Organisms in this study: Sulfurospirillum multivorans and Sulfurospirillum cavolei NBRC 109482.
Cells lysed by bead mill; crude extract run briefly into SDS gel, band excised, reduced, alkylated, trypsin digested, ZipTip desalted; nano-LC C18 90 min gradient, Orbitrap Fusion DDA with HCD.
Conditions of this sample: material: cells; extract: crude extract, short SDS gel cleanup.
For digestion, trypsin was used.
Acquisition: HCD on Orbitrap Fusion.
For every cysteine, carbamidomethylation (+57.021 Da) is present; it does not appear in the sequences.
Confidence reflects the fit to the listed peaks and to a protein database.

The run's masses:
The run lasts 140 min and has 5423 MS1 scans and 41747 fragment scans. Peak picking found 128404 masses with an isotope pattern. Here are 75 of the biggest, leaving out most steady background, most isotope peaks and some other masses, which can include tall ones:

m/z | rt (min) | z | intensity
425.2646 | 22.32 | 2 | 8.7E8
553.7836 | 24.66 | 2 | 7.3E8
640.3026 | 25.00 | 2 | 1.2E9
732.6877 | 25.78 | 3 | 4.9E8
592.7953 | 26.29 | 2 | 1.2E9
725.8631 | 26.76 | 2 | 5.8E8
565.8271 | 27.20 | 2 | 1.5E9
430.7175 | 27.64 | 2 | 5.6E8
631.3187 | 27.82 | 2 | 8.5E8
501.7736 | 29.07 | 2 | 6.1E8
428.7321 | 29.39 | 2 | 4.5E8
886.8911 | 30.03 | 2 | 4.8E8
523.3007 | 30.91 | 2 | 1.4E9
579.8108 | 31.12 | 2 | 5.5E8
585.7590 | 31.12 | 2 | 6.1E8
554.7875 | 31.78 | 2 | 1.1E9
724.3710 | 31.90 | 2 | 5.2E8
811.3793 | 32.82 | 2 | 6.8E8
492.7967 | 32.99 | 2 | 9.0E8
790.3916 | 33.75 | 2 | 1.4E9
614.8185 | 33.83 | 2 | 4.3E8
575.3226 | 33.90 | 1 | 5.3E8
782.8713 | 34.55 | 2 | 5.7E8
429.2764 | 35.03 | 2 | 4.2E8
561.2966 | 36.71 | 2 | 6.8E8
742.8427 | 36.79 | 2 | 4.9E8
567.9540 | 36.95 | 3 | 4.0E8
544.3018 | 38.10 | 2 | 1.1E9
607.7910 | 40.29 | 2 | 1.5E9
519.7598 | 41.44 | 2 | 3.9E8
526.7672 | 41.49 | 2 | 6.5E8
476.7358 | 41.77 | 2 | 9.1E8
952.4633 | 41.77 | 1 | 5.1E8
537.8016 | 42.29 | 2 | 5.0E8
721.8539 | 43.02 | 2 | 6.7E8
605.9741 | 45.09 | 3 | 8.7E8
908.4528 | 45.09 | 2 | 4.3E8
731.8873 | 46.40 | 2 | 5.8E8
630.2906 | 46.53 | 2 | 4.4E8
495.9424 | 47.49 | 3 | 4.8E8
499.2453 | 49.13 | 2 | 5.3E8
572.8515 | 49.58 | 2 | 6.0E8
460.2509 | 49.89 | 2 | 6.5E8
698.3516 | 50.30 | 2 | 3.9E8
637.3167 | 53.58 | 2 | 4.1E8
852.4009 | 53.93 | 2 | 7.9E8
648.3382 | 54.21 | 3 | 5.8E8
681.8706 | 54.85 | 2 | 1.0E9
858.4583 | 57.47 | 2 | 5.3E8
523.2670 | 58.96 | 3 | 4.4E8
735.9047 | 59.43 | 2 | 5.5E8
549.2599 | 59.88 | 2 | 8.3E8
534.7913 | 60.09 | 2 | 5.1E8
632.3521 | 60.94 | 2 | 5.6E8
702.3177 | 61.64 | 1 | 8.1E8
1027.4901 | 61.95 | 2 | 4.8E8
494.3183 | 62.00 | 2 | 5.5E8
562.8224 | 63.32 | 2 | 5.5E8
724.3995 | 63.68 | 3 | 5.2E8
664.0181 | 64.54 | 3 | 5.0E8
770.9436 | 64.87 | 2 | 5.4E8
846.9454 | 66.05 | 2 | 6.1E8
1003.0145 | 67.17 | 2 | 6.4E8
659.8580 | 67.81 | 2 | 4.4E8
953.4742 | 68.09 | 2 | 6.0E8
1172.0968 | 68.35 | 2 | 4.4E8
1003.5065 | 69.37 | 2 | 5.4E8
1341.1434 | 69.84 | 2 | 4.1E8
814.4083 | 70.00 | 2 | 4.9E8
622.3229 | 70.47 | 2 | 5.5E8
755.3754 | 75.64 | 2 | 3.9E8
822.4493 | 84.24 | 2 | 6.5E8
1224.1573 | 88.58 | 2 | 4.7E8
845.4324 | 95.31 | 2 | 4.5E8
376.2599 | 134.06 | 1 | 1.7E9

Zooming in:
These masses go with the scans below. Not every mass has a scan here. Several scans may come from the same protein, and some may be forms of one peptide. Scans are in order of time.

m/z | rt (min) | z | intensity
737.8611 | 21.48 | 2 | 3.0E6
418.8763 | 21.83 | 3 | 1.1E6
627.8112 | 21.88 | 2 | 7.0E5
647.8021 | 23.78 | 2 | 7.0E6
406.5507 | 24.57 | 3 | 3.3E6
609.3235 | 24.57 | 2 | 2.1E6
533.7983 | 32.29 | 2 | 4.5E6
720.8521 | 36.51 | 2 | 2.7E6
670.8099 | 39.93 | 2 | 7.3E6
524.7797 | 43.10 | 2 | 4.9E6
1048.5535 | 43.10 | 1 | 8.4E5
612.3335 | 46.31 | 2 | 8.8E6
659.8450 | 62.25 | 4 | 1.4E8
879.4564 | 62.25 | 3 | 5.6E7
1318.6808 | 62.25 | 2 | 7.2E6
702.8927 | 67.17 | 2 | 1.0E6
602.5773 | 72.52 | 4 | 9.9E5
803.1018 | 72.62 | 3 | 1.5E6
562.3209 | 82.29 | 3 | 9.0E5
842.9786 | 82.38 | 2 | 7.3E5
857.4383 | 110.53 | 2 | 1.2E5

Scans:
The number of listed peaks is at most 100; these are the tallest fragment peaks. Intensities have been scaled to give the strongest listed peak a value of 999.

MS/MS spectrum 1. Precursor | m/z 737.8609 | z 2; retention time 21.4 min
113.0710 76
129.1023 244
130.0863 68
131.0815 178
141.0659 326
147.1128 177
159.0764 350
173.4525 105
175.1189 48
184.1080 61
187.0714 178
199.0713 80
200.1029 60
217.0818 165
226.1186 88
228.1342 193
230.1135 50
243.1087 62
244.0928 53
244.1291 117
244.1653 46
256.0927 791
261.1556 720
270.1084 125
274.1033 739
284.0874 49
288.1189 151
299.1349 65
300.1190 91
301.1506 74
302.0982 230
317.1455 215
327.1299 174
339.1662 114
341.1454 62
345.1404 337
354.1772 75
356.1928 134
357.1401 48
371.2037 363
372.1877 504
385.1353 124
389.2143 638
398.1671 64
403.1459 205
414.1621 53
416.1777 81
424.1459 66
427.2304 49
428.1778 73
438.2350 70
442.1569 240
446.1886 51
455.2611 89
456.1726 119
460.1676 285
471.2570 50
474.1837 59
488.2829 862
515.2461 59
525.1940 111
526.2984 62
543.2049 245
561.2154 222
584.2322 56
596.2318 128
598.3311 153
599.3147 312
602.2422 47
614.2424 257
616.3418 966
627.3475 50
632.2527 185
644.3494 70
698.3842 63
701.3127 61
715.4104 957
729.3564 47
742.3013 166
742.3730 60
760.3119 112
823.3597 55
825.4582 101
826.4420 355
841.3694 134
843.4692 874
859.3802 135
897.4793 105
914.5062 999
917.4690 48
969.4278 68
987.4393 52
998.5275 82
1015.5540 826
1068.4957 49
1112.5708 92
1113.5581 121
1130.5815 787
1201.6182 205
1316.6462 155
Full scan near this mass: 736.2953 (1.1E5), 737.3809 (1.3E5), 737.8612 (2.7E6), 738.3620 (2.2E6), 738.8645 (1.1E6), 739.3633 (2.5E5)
Candidates, best first:
1. GTDADTAQVQVQNK, 99%
Peak identities:
129.1023	y1-H2O
130.0863	y1-NH3
131.0815	a2
141.0659	b2-H2O
147.1128	y1
159.0764	b2
187.0714	internal-DA
199.0713	internal-TD-H2O
200.1029	internal-AQ
217.0818	internal-TD
228.1342	internal-QV
243.1087	internal-QN
244.1291	y2-NH3
256.0927	b3-H2O
261.1556	y2
270.1084	internal-TDA-H2O
274.1033	b3
288.1189	internal-TDA
301.1506	internal-TAQ
302.0982	internal-DAD
317.1455	a4
327.1299	b4-H2O
345.1404	b4
356.1928	internal-QVQ
371.2037	y3-H2O
372.1877	y3-NH3
389.2143	y3
403.1459	internal-TDAD
416.1777	internal-DTAQ
427.2304	internal-AQVQ
442.1569	b5-H2O
455.2611	internal-QVQV
460.1676	b5
471.2570	y4-NH3
488.2829	y4
543.2049	b6-H2O
561.2154	b6
599.3147	y5-NH3
614.2424	b7-H2O
616.3418	y5
632.2527	b7
698.3842	y6-NH3
715.4104	y6
742.3013	b8-H2O
760.3119	b8
826.4420	y7-NH3
841.3694	b9-H2O
843.4692	y7
859.3802	b9
897.4793	y8-NH3
914.5062	y8
969.4278	b10-H2O
987.4393	b10
998.5275	y9-NH3
1015.5540	y9
1068.4957	b11-H2O
1112.5708	y10-H2O
1113.5581	y10-NH3
1130.5815	y10
1201.6182	y11
1316.6462	y12

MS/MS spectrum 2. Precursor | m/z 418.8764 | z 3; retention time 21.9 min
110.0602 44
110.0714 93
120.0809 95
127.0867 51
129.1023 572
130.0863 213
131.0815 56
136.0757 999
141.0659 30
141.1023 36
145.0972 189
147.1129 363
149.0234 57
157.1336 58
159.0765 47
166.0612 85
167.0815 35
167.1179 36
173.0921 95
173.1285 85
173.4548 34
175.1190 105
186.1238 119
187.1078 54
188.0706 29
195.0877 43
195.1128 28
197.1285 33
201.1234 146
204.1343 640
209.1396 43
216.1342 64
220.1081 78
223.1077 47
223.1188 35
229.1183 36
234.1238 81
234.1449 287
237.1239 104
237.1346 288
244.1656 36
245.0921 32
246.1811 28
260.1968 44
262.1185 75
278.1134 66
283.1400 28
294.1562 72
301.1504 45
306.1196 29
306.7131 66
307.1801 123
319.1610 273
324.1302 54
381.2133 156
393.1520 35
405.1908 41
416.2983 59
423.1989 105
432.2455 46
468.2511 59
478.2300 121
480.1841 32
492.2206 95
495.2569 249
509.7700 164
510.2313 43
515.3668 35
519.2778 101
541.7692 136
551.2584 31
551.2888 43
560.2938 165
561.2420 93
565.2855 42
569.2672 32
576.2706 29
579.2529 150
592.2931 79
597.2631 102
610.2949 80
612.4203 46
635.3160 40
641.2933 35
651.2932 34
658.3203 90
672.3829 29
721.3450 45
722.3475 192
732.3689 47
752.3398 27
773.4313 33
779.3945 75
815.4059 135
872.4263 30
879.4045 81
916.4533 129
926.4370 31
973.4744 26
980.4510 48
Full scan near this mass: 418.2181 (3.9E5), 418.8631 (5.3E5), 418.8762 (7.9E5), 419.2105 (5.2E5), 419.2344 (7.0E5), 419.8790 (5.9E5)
Candidates, best first:
1. ATM(ox)RPYSIDGK, 99%
Peak identities:
129.1023	y1-H2O
130.0863	y1-NH3
136.0757	Imm-Y
145.0972	a2
147.1129	y1
173.0921	b2
186.1238	y2-H2O
187.1078	y2-NH3
204.1343	y2
301.1504	y3-H2O
319.1610	y3
405.1908	internal-TM(ox)R
432.2455	y4
468.2511	y8++
509.7700	y9-CH4SO++
519.2778	y5
541.7692	y9++
560.2938	y10-CH4SO++
576.2706	internal-PYSID
592.2931	y10++
779.3945	y7

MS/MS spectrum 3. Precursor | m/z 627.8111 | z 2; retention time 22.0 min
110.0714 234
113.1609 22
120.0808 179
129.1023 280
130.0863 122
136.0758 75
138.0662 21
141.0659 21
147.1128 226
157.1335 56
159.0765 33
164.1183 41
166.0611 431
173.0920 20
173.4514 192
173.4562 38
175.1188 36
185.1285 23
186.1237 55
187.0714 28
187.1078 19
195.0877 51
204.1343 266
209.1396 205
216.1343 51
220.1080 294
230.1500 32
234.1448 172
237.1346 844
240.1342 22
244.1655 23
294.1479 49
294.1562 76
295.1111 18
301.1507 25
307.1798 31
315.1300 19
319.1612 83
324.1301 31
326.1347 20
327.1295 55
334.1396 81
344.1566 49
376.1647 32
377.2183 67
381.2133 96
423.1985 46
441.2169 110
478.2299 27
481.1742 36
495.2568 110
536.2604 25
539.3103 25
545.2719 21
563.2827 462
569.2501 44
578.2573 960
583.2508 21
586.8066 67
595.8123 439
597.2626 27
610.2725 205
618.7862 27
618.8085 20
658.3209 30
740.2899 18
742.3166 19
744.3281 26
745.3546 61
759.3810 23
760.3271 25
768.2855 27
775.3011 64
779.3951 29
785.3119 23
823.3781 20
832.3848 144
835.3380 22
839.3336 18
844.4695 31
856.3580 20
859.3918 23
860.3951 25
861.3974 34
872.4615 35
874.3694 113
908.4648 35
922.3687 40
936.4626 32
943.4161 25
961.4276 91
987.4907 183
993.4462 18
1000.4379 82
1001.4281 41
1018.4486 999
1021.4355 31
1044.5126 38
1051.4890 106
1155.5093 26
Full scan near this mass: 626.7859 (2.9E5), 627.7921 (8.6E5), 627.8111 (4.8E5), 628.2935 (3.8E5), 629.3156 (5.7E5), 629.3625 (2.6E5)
Same neutral mass as scan 2, at another charge and at about the same time. Shared peaks include scan 2's b2, y1, y2, y3 and y7.
Candidates, best first:
1. ATM(ox)RPYSIDGK, 90%
Peak identities:
129.1023	y1-H2O
130.0863	y1-NH3
136.0758	Imm-Y
147.1128	y1
173.0920	b2
186.1237	y2-H2O
187.1078	y2-NH3
204.1343	y2
301.1507	y3-H2O
319.1612	y3
595.8123	p-CH4SO++
618.8085	p-H2O++
759.3810	b7-CH4SO
779.3951	y7
823.3781	b7
872.4615	b8-CH4SO
908.4648	a8
936.4626	b8
987.4907	b9-CH4SO
1044.5126	b10-CH4SO
1051.4890	b9

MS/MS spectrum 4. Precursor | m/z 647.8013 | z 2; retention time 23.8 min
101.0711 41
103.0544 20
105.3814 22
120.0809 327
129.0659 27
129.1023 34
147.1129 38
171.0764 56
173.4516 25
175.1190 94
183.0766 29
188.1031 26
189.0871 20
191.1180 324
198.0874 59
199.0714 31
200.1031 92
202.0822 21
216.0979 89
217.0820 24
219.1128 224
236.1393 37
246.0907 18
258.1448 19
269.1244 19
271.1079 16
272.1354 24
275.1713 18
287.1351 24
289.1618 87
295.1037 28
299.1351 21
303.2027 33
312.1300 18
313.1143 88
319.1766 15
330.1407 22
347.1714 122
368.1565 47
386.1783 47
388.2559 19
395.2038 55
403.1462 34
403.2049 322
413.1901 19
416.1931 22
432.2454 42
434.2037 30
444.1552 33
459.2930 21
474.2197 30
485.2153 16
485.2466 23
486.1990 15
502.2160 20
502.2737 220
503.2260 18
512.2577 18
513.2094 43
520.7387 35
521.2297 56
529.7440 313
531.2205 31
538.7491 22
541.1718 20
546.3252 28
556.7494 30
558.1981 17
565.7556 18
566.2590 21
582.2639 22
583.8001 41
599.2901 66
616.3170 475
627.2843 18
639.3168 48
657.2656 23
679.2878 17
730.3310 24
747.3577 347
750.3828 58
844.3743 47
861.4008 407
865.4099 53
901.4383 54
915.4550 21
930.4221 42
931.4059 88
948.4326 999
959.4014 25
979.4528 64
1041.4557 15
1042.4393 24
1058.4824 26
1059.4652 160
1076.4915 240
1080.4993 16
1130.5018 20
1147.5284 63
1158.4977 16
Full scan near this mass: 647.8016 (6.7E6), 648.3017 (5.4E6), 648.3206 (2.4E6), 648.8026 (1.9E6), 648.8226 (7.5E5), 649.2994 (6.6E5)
Candidates, best first:
1. FAQSNMNVNNR, 99%
Peak identities:
101.0711	Imm-Q
120.0809	Imm-F
175.1190	y1
188.1031	internal-QS-CO
191.1180	a2
198.0874	internal-QS-H2O
200.1031	internal-AQ
202.0822	internal-SN
216.0979	internal-QS
219.1128	b2
246.0907	internal-NM
269.1244	internal-AQS-H2O
272.1354	y2-NH3
287.1351	internal-AQS
289.1618	y2
312.1300	internal-QSN-H2O
319.1766	a3
330.1407	internal-QSN
347.1714	b3
386.1783	y3-NH3
403.2049	y3
416.1931	b4-H2O
434.2037	b4
485.2466	y4-NH3
502.2737	y4
529.7440	y9-H2O++
531.2205	b5-NH3
538.7491	y9++
565.7556	y10-NH3++
566.2590	y10-NH3++ iso1
599.2901	y5-NH3
616.3170	y5
679.2878	b6
730.3310	y6-NH3
747.3577	y6
844.3743	y7-NH3
861.4008	y7
930.4221	y8-H2O
931.4059	y8-NH3
948.4326	y8
1058.4824	y9-H2O
1059.4652	y9-NH3
1076.4915	y9
1130.5018	y10-NH3
1147.5284	y10

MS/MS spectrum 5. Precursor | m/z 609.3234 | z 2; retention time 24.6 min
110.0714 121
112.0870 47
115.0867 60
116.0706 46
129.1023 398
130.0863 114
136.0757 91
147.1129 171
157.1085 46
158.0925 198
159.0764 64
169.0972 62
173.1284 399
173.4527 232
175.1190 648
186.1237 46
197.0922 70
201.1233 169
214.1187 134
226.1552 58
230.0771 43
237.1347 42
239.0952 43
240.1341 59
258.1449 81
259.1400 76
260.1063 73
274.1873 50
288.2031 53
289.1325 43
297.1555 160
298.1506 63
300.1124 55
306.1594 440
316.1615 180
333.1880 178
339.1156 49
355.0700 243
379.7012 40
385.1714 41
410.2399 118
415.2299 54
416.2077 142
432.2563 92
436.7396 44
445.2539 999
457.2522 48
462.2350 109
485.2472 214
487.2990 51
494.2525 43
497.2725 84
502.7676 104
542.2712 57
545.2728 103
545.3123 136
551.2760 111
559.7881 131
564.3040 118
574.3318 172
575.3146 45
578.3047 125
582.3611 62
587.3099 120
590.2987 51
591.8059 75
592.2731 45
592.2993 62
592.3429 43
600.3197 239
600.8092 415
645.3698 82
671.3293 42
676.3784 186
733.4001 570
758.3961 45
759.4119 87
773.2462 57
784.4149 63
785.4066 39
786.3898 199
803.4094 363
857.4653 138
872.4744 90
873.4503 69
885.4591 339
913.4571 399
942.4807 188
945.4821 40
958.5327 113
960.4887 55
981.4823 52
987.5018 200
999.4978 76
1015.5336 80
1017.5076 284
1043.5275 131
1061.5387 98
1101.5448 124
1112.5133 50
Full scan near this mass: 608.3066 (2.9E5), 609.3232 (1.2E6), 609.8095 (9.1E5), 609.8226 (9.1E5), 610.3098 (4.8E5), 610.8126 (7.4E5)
Candidates, best first:
1. VNDRGPFVGTR, 99%
Peak identities:
112.0870	Imm-R-NH3
157.1085	y1-H2O
158.0925	y1-NH3
159.0764	internal-GT
175.1190	y1
186.1237	a2
197.0922	b2-NH3
214.1187	b2
230.0771	internal-ND
240.1341	internal-VGT-H2O
258.1449	internal-VGT
259.1400	y2-NH3
316.1615	y3-NH3
333.1880	y3
415.2299	y4-NH3
432.2563	y4
436.7396	y8-NH3++
445.2539	y8++
457.2522	a4
485.2472	b4
494.2525	y9-NH3++
502.7676	y9++
542.2712	b5
551.2760	y10-NH3++
559.7881	y10++
600.3197	p-H2O++
600.8092	p-NH3++
676.3784	y6
733.4001	y7
758.3961	a7
786.3898	b7
857.4653	a8
872.4744	y8-NH3
885.4591	b8
942.4807	b9
987.5018	y9-NH3
1015.5336	a10
1043.5275	b10
1101.5448	y10-NH3

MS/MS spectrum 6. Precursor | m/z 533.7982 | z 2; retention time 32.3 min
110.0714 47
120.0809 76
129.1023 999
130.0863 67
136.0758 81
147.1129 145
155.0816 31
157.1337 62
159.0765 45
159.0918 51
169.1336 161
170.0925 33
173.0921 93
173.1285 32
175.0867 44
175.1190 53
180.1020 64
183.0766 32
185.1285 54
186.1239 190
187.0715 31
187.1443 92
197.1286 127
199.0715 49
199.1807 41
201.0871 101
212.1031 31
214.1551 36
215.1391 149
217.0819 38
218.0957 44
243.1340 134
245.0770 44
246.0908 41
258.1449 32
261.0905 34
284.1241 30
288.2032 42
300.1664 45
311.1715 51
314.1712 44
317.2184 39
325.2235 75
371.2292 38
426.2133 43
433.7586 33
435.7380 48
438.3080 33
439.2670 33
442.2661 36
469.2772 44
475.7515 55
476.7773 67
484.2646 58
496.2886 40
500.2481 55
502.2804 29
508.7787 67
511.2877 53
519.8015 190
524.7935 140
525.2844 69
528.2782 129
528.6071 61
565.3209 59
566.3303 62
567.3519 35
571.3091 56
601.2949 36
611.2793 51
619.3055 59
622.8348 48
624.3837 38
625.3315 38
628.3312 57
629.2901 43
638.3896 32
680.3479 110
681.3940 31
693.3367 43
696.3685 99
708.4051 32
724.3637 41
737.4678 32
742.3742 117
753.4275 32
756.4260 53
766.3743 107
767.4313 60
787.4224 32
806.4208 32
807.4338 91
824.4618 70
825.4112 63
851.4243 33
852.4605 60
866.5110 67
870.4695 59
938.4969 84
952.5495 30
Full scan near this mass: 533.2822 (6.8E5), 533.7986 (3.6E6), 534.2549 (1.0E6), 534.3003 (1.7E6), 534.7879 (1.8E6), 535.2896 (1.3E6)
Candidates, best first:
1. KEIETYRK, 90%
Peak identities:
129.1023	y1-H2O
130.0863	y1-NH3
136.0758	Imm-Y
147.1129	y1
258.1449	b2
371.2292	b3
524.7935	p-H2O++
525.2844	p-NH3++
696.3685	y5
938.4969	y7

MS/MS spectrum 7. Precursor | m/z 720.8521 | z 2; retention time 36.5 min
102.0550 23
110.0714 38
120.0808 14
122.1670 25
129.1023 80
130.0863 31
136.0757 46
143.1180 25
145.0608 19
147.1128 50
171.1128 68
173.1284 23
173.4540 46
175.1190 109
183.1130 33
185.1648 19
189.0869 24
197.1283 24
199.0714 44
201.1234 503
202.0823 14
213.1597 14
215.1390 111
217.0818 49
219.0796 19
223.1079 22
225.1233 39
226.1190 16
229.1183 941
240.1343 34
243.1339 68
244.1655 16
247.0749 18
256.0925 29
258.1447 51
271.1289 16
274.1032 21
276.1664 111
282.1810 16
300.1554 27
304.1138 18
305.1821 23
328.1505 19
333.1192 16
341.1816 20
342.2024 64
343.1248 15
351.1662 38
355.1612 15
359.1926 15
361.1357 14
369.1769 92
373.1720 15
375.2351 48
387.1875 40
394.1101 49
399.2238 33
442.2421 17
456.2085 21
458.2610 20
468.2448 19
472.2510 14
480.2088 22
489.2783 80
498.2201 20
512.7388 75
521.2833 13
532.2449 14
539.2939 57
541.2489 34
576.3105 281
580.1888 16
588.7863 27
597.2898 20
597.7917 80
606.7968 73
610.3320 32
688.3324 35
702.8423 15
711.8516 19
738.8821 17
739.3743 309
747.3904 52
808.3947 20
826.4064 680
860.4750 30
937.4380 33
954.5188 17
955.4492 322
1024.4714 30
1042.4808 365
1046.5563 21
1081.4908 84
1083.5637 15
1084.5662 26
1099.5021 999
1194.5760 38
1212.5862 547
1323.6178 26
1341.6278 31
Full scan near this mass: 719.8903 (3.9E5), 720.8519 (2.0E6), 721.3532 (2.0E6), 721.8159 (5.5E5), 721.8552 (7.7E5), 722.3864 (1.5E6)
Candidates, best first:
1. VELGSESYSNVTR, 99%
Peak identities:
102.0550	Imm-E
136.0757	Imm-Y
143.1180	internal-LG-CO
145.0608	internal-GS
171.1128	internal-LG
175.1190	y1
189.0869	internal-SE-CO
199.0714	internal-SE-H2O
201.1234	a2
202.0823	internal-SN
215.1390	internal-EL-CO
217.0818	internal-SE
225.1233	internal-EL-H2O
229.1183	b2
240.1343	internal-LGS-H2O
243.1339	internal-EL
256.0925	internal-GSE-H2O
258.1447	internal-LGS
274.1032	internal-GSE
276.1664	y2
300.1554	internal-ELG
304.1138	internal-SES
342.2024	b3
361.1357	internal-GSES
375.2351	y3
387.1875	internal-ELGS
399.2238	b4
468.2448	b5-H2O
472.2510	y4-NH3
489.2783	y4
512.7388	y9-H2O++
541.2489	y10-H2O++
576.3105	y5
597.2898	b6-H2O
597.7917	y11-H2O++
606.7968	y11++
711.8516	p-H2O++
739.3743	y6
808.3947	y7-H2O
826.4064	y7
937.4380	y8-H2O
955.4492	y8
1024.4714	y9-H2O
1042.4808	y9
1081.4908	y10-H2O
1099.5021	y10
1194.5760	y11-H2O
1212.5862	y11
1323.6178	y12-H2O
1341.6278	y12

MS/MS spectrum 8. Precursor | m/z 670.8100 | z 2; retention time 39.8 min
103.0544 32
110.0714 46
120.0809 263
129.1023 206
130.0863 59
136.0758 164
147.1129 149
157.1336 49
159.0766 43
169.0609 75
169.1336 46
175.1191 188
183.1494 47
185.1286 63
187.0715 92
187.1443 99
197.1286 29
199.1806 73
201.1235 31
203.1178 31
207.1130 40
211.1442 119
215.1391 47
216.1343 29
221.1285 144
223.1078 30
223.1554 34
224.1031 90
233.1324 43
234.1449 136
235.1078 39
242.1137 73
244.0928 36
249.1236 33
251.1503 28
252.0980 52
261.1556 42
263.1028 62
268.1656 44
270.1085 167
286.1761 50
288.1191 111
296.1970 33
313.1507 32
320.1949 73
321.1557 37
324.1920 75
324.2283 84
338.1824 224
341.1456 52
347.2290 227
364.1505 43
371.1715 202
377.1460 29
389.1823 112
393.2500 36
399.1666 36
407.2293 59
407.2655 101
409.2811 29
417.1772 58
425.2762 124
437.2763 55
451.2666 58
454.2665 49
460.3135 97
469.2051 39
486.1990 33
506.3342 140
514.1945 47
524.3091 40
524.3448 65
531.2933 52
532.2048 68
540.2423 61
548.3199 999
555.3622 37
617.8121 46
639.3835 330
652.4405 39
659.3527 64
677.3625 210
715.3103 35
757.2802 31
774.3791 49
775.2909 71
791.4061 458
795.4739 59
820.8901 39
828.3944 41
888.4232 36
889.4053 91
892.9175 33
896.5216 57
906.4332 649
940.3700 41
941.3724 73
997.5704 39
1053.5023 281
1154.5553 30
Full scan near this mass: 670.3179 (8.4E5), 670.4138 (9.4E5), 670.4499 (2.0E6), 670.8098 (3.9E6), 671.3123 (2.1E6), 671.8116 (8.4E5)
Candidates, best first:
1. EGTFDNEPIYR, 99%
Peak identities:
120.0809	Imm-F
136.0758	Imm-Y
159.0766	a2
169.0609	b2-H2O
175.1191	y1
183.1494	internal-PI-CO
187.0715	b2
211.1442	internal-PI
221.1285	internal-TF-CO
235.1078	internal-FD-CO
244.0928	internal-NE
249.1236	internal-TF
263.1028	internal-FD
270.1085	b3-H2O
288.1191	b3
321.1557	y2-NH3
338.1824	y2
341.1456	internal-NEP
364.1505	internal-TFD
377.1460	internal-FDN
417.1772	b4-H2O
451.2666	y3
531.2933	y4-NH3
532.2048	b5-H2O
548.3199	y4
659.3527	y5-H2O
677.3625	y5
774.3791	y6-NH3
775.2909	b7-H2O
791.4061	y6
888.4232	y7-H2O
889.4053	y7-NH3
906.4332	y7
1053.5023	y8
1154.5553	y9

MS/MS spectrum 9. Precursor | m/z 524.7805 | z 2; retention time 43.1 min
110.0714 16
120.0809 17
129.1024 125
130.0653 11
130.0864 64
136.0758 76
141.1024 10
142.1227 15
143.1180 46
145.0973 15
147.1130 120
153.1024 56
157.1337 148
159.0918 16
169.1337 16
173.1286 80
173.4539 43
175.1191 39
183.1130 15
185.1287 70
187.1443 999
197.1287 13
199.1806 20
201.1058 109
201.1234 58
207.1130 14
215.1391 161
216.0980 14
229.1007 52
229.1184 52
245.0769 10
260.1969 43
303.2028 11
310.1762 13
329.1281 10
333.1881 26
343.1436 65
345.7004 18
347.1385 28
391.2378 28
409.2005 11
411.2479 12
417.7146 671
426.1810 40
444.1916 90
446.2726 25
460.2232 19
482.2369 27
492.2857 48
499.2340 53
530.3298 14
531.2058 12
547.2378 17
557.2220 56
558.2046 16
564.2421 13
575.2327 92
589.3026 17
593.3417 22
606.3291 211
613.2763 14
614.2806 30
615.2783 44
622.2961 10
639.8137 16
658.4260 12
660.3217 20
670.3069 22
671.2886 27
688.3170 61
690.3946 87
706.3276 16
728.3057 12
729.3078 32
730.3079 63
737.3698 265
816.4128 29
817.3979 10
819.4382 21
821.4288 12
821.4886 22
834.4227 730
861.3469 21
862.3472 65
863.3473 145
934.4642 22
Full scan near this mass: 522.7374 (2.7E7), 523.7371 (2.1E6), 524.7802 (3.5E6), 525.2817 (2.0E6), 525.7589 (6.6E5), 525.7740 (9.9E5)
Candidates, best first:
1. TLPMNTMLK, 99%
Peak identities:
129.1024	y1-H2O
130.0864	y1-NH3
147.1130	y1
187.1443	a2
197.1287	b2-H2O
201.1058	internal-PM-CO
215.1391	b2
216.0980	internal-NT
229.1007	internal-PM
260.1969	y2
329.1281	internal-MNT-H2O
343.1436	internal-PMN
347.1385	internal-MNT
391.2378	y3
409.2005	y7-NH3++
417.7146	y7++
444.1916	internal-PMNT
460.2232	internal-NTML
492.2857	y4
575.2327	internal-PMNTM
589.3026	y5-NH3
606.3291	y5
688.3170	internal-PMNTML
737.3698	y6
816.4128	y7-H2O
817.3979	y7-NH3
834.4227	y7

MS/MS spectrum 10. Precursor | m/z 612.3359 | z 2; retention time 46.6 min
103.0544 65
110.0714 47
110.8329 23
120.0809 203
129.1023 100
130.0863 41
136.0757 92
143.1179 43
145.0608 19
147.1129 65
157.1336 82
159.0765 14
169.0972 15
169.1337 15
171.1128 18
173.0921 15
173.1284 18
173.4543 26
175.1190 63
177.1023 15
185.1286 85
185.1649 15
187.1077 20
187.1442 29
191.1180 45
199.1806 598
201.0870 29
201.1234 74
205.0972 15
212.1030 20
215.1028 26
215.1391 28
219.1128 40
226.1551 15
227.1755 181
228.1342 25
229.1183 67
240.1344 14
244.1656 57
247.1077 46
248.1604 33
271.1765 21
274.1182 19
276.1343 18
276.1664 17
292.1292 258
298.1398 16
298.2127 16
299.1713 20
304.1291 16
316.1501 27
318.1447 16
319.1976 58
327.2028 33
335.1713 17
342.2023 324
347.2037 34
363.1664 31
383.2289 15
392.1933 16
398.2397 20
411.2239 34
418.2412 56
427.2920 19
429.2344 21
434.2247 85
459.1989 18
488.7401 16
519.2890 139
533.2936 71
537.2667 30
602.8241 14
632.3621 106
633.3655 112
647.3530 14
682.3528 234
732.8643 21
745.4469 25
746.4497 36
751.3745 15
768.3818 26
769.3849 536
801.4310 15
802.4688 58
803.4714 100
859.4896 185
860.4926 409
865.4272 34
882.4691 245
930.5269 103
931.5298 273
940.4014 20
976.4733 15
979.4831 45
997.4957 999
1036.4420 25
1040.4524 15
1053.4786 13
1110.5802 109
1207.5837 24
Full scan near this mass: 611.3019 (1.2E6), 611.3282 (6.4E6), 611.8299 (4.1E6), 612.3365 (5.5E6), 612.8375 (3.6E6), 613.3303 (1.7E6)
Candidates, best first:
1. IIDLSYTAATR, 99%
Peak identities:
136.0757	Imm-Y
173.0921	internal-TA
173.1284	internal-LS-CO
175.1190	y1
199.1806	a2
201.1234	internal-LS
227.1755	b2
229.1183	internal-ID
276.1664	y2
298.1398	internal-DLS-H2O
316.1501	internal-DLS
342.2023	b3
347.2037	y3
418.2412	y4
429.2344	internal-IDLS
519.2890	y5
682.3528	y6
751.3745	y7-H2O
769.3849	y7
882.4691	y8
979.4831	y9-H2O
997.4957	y9
1110.5802	y10
Further peaks fit a co-eluting peptide: SGFAGGIVVDATK (2+), giving b2 145.0608, y1 147.1129, y2 248.1604, b3 292.1292, y3 319.1976, b4 363.1664, y4 434.2247, y5 533.2936, y6 632.3621, y7 745.4469, y8 802.4688, y9 859.4896, y10 930.5269

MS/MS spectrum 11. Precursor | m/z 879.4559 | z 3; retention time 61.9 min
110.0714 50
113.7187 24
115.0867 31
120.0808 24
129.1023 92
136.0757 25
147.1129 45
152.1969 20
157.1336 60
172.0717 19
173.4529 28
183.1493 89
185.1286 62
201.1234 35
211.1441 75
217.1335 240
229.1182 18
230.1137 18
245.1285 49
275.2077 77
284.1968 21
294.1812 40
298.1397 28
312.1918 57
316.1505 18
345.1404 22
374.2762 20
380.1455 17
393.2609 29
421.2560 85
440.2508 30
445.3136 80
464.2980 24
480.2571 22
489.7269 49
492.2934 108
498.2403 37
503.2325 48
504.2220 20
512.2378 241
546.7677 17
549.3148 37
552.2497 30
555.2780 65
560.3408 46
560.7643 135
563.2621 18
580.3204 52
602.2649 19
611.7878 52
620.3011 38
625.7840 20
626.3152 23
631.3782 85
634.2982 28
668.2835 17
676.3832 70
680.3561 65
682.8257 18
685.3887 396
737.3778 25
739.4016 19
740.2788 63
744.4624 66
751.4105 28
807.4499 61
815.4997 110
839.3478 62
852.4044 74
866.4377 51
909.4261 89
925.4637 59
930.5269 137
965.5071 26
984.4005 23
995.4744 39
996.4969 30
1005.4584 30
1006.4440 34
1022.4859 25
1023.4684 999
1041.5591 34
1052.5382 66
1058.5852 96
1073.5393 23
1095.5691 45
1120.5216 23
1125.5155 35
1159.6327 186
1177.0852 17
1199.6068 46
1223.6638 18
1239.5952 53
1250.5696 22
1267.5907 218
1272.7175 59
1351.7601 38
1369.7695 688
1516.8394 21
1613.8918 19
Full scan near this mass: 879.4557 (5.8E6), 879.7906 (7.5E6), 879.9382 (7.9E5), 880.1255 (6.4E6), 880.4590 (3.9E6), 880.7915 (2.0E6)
Candidates, best first:
1. AIVHAGMGNGNPFPLTQDALADAVKK with an M+1 precursor, 90%
Peak identities:
110.0714	Imm-H
120.0808	Imm-F
129.1023	y1-H2O
147.1129	y1
157.1336	a2
172.0717	internal-GN
183.1493	internal-PL-CO
185.1286	b2
211.1441	internal-PL
217.1335	internal-PF-CO
230.1137	internal-TQ
245.1285	internal-PF
275.2077	y2
284.1968	b3
294.1812	internal-PLT-H2O
312.1918	internal-PLT
345.1404	internal-TQD
374.2762	y3
393.2609	a4
421.2560	b4
440.2508	internal-PLTQ
445.3136	y4
464.2980	a5
492.2934	b5
503.2325	b11-NH3++
549.3148	b6
555.2780	internal-PLTQD
560.3408	y5
580.3204	y11++
626.3152	internal-PLTQDA
631.3782	y6
676.3832	y13-H2O++
680.3561	b7
685.3887	y13++
737.3778	b8
744.4624	y7
807.4499	y15++
815.4997	y8
930.5269	y9
1005.4584	b11-NH3
1022.4859	b11
1041.5591	y10-NH3
1058.5852	y10
1159.6327	y11
1272.7175	y12
1351.7601	y13-H2O
1369.7695	y13
1516.8394	y14
1613.8918	y15
Further peaks fit a co-eluting peptide: VTSNGTFSVDTGIFTGR (2+), giving b2 201.1234, y4 480.2571, y7 751.4105, y8 866.4377, y9 965.5071, y10 1052.5382, y11 1199.6068

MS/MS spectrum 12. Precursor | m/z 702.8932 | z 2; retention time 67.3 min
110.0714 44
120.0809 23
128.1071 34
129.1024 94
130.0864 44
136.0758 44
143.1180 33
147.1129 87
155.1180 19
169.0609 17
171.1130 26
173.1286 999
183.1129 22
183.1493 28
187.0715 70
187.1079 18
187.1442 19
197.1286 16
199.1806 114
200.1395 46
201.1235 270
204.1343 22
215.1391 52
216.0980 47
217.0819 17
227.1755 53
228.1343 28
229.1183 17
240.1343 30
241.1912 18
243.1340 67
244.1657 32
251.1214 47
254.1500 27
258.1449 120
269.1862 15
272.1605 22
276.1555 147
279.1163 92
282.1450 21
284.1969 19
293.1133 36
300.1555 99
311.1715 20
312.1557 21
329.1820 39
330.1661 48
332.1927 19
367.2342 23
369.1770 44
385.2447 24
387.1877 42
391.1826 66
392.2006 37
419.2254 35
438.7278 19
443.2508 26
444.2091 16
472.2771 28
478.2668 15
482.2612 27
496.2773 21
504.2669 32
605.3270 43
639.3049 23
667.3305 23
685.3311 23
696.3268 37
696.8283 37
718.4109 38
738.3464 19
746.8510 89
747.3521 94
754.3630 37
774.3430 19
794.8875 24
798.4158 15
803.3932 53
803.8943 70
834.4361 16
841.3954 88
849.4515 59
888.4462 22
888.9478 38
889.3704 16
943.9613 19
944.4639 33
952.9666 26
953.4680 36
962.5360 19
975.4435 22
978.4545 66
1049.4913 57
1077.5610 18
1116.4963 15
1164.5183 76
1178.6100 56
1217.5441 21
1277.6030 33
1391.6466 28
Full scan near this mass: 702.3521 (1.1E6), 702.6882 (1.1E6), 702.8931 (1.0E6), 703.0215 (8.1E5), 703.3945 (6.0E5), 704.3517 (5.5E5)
Candidates, best first:
1. LITDIMLSVSQGK, 90%
Peak identities:
129.1024	y1-H2O
130.0864	y1-NH3
147.1129	y1
187.1079	y2-NH3
199.1806	a2
204.1343	y2
227.1755	b2
332.1927	y3
419.2254	y4
443.2508	b4
605.3270	y6
718.4109	y7
849.4515	y8
962.5360	y9
1077.5610	y10
1178.6100	y11
Further peaks fit a co-eluting peptide: SIEGLLTNLDAHSSYLDEK (3+), giving b2 201.1235, y2 276.1555, b3 330.1661, b4 387.1877, y3 391.1826, y4 504.2669, y5 667.3305, y6 754.3630, y7 841.3954, y8 978.4545, y9 1049.4913, y10 1164.5183, y11 1277.6030, y12 1391.6466

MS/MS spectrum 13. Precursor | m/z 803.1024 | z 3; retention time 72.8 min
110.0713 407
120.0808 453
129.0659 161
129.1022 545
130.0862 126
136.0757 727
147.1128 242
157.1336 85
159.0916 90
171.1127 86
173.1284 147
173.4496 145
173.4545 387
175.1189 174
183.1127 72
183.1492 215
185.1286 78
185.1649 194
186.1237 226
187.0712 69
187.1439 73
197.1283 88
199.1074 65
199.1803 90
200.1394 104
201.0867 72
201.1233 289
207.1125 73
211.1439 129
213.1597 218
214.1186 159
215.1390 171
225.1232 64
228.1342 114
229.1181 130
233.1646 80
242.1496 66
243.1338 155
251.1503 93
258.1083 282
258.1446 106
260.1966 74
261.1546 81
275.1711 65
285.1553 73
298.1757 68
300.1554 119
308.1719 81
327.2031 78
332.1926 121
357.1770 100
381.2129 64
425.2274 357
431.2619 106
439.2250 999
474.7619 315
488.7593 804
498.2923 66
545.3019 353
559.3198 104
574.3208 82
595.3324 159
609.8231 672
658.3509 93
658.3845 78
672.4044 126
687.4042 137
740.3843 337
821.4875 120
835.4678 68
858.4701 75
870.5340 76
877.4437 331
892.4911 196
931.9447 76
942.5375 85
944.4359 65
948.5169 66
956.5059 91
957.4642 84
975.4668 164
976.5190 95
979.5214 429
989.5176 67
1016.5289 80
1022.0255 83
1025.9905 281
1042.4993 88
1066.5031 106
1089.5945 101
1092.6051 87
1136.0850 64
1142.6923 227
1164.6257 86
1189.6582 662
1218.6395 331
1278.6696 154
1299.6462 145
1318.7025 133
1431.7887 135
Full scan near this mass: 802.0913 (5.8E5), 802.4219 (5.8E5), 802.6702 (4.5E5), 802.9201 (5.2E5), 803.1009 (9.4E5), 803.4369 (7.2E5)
Candidates, best first:
1. ATRPWQHVLEPLSGYLQVGQK, 99%
Peak identities:
110.0713	Imm-H
129.1022	y1-H2O
130.0862	y1-NH3
136.0757	Imm-Y
147.1128	y1
159.0916	Imm-W
173.1284	internal-LS-CO
183.1127	internal-LS-H2O
183.1492	internal-PL-CO
185.1649	internal-VL-CO
200.1394	internal-QV-CO
201.1233	internal-LS
211.1439	internal-PL
213.1597	internal-VL
215.1390	internal-LE-CO
225.1232	internal-LE-H2O
228.1342	internal-QV
242.1496	internal-LQ
243.1338	internal-LE
258.1446	y2-NH3
275.1711	y2
285.1553	internal-QVG
298.1757	internal-PLS
332.1926	y3
431.2619	y4
439.2250	b7++
488.7593	b8++
545.3019	b9++
559.3198	y5
595.3324	y11++
609.8231	b10++
658.3509	b11++
672.4044	y6
740.3843	b6
835.4678	y7
877.4437	b7
892.4911	y8
948.5169	a8
976.5190	b8
979.5214	y9
1089.5945	b9
1092.6051	y10
1189.6582	y11
1218.6395	b10
1318.7025	y12
1431.7887	y13

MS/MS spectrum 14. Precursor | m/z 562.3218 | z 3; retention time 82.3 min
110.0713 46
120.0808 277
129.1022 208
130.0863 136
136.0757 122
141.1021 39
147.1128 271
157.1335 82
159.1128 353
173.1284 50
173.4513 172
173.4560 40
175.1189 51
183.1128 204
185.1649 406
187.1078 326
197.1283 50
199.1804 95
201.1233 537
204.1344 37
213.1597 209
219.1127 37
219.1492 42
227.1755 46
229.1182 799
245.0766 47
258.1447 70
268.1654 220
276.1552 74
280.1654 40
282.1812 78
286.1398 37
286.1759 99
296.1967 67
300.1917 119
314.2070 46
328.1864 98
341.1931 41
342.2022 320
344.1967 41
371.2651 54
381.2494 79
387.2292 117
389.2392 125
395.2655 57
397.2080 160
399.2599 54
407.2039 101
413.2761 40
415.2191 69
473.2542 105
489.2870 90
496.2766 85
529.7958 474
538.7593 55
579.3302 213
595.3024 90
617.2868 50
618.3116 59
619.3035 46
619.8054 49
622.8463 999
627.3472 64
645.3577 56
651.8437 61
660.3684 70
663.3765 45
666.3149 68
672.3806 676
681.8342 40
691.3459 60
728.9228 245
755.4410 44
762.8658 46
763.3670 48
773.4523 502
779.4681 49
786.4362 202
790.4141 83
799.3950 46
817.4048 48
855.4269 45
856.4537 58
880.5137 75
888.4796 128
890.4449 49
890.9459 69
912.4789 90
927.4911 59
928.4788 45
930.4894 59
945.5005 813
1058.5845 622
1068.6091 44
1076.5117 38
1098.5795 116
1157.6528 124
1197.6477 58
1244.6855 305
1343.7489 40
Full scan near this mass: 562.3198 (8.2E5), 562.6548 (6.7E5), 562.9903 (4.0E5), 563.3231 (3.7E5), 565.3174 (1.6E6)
Candidates, best first:
1. LDIVSVIGDIRDLEK, 99%
Peak identities:
129.1022	y1-H2O
130.0863	y1-NH3
147.1128	y1
159.1128	internal-VS-CO
185.1649	internal-IV-CO
187.1078	internal-VS
201.1233	a2
213.1597	internal-IV
229.1182	b2
258.1447	y2-H2O
268.1654	internal-VSV-H2O
276.1552	y2
282.1812	internal-IVS-H2O
286.1398	internal-IGD
286.1759	internal-VSV
300.1917	internal-IVS
314.2070	a3
328.1864	internal-DIV
342.2022	b3
387.2292	y6++
389.2392	y3
399.2599	internal-IVSV
415.2191	internal-DIVS
473.2542	y8++
529.7958	y9++
579.3302	y10++
622.8463	y11++
660.3684	y5
663.3765	y12-H2O++
672.3806	y12++
728.9228	y13++
755.4410	y6-H2O
773.4523	y6
779.4681	b8-H2O
786.4362	y14++
888.4796	y7
927.4911	y8-H2O
928.4788	y8-NH3
945.5005	y8
1058.5845	y9
1157.6528	y10
1244.6855	y11
1343.7489	y12

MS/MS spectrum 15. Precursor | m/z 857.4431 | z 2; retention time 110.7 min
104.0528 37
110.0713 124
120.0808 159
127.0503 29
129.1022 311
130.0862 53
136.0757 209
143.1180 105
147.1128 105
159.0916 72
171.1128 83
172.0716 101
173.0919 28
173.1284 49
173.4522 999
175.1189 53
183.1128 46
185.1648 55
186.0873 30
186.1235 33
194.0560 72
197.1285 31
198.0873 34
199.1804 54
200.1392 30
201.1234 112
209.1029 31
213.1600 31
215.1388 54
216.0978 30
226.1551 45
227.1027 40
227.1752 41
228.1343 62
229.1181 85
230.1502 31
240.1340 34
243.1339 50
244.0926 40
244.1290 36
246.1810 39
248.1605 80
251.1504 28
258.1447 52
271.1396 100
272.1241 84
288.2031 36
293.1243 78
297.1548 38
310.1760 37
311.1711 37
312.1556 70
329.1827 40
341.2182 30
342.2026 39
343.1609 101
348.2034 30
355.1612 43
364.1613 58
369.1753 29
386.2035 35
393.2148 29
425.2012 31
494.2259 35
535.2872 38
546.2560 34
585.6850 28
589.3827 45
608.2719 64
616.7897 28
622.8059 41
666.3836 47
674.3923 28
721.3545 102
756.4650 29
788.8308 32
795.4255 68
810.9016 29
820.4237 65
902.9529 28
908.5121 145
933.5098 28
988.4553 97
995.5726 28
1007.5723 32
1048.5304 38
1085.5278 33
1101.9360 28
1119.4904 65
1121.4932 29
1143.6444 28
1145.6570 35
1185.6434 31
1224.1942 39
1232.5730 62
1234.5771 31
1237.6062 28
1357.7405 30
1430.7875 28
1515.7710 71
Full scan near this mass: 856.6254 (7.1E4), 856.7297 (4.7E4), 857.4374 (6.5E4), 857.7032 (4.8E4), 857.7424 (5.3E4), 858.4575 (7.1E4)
Candidates, best first: no confident match

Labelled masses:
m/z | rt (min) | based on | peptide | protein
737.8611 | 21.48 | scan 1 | GTDADTAQVQVQNK | Multidrug efflux pump, inner membrane transporter EefB (A0AA86E0K8)
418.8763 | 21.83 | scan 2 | ATM(ox)RPYSIDGK | rlpA
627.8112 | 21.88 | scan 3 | ATM(ox)RPYSIDGK | rlpA
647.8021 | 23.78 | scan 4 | FAQSNMNVNNR | rlpA
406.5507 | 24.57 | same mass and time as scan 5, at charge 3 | VNDRGPFVGTR | rlpA
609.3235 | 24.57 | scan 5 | VNDRGPFVGTR | rlpA
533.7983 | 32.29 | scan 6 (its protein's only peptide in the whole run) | KEIETYRK | Bifunctional chorismate mutase/prephenate dehydratase (A0A2D3WHP4) (rests on one peptide)
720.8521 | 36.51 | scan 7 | VELGSESYSNVTR | Multidrug efflux pump, inner membrane transporter EefB (A0AA86E0K8)
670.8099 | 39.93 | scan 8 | EGTFDNEPIYR | rlpA
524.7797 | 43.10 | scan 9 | TLPMNTMLK | rlpA
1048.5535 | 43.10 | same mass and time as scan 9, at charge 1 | TLPMNTMLK | rlpA
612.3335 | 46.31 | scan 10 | IIDLSYTAATR | rlpA
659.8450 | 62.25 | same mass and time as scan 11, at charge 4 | AIVHAGMGNGNPFPLTQDALADAVKK with an M+1 precursor | ansA
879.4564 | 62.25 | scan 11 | AIVHAGMGNGNPFPLTQDALADAVKK with an M+1 precursor | ansA
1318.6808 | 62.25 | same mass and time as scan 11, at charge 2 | AIVHAGMGNGNPFPLTQDALADAVKK with an M+1 precursor | ansA
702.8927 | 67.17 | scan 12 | LITDIMLSVSQGK | rfbG
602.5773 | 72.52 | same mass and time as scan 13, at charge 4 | ATRPWQHVLEPLSGYLQVGQK | rfbG
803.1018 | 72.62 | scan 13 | ATRPWQHVLEPLSGYLQVGQK | rfbG
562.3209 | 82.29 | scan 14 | LDIVSVIGDIRDLEK | rfbG
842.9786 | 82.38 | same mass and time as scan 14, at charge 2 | LDIVSVIGDIRDLEK | rfbG
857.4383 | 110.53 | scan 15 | not assigned | -

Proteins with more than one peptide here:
- Scans 1 and 7: 2 peptides of Multidrug efflux pump, inner membrane transporter EefB (SMUL_2619, A0AA86E0K8). These scans cover residues 98-111 and 269-281 of its 1041 residues.
- Scans 2, 3, 4, 5, 8, 9 and 10: 6 peptides of Probable endolytic peptidoglycan transglycosylase RlpA (rlpA, A0AA86AKI7). These scans cover residues 41-51, 97-105, 119-140, 193-203 and 210-220 of its 249 residues.
- Scans 12, 13 and 14: 3 peptides of CDP-glucose 4,6-dehydratase (rfbG, A0AA86AQC6). These scans cover residues 57-71, 207-219 and 228-248 of its 364 residues.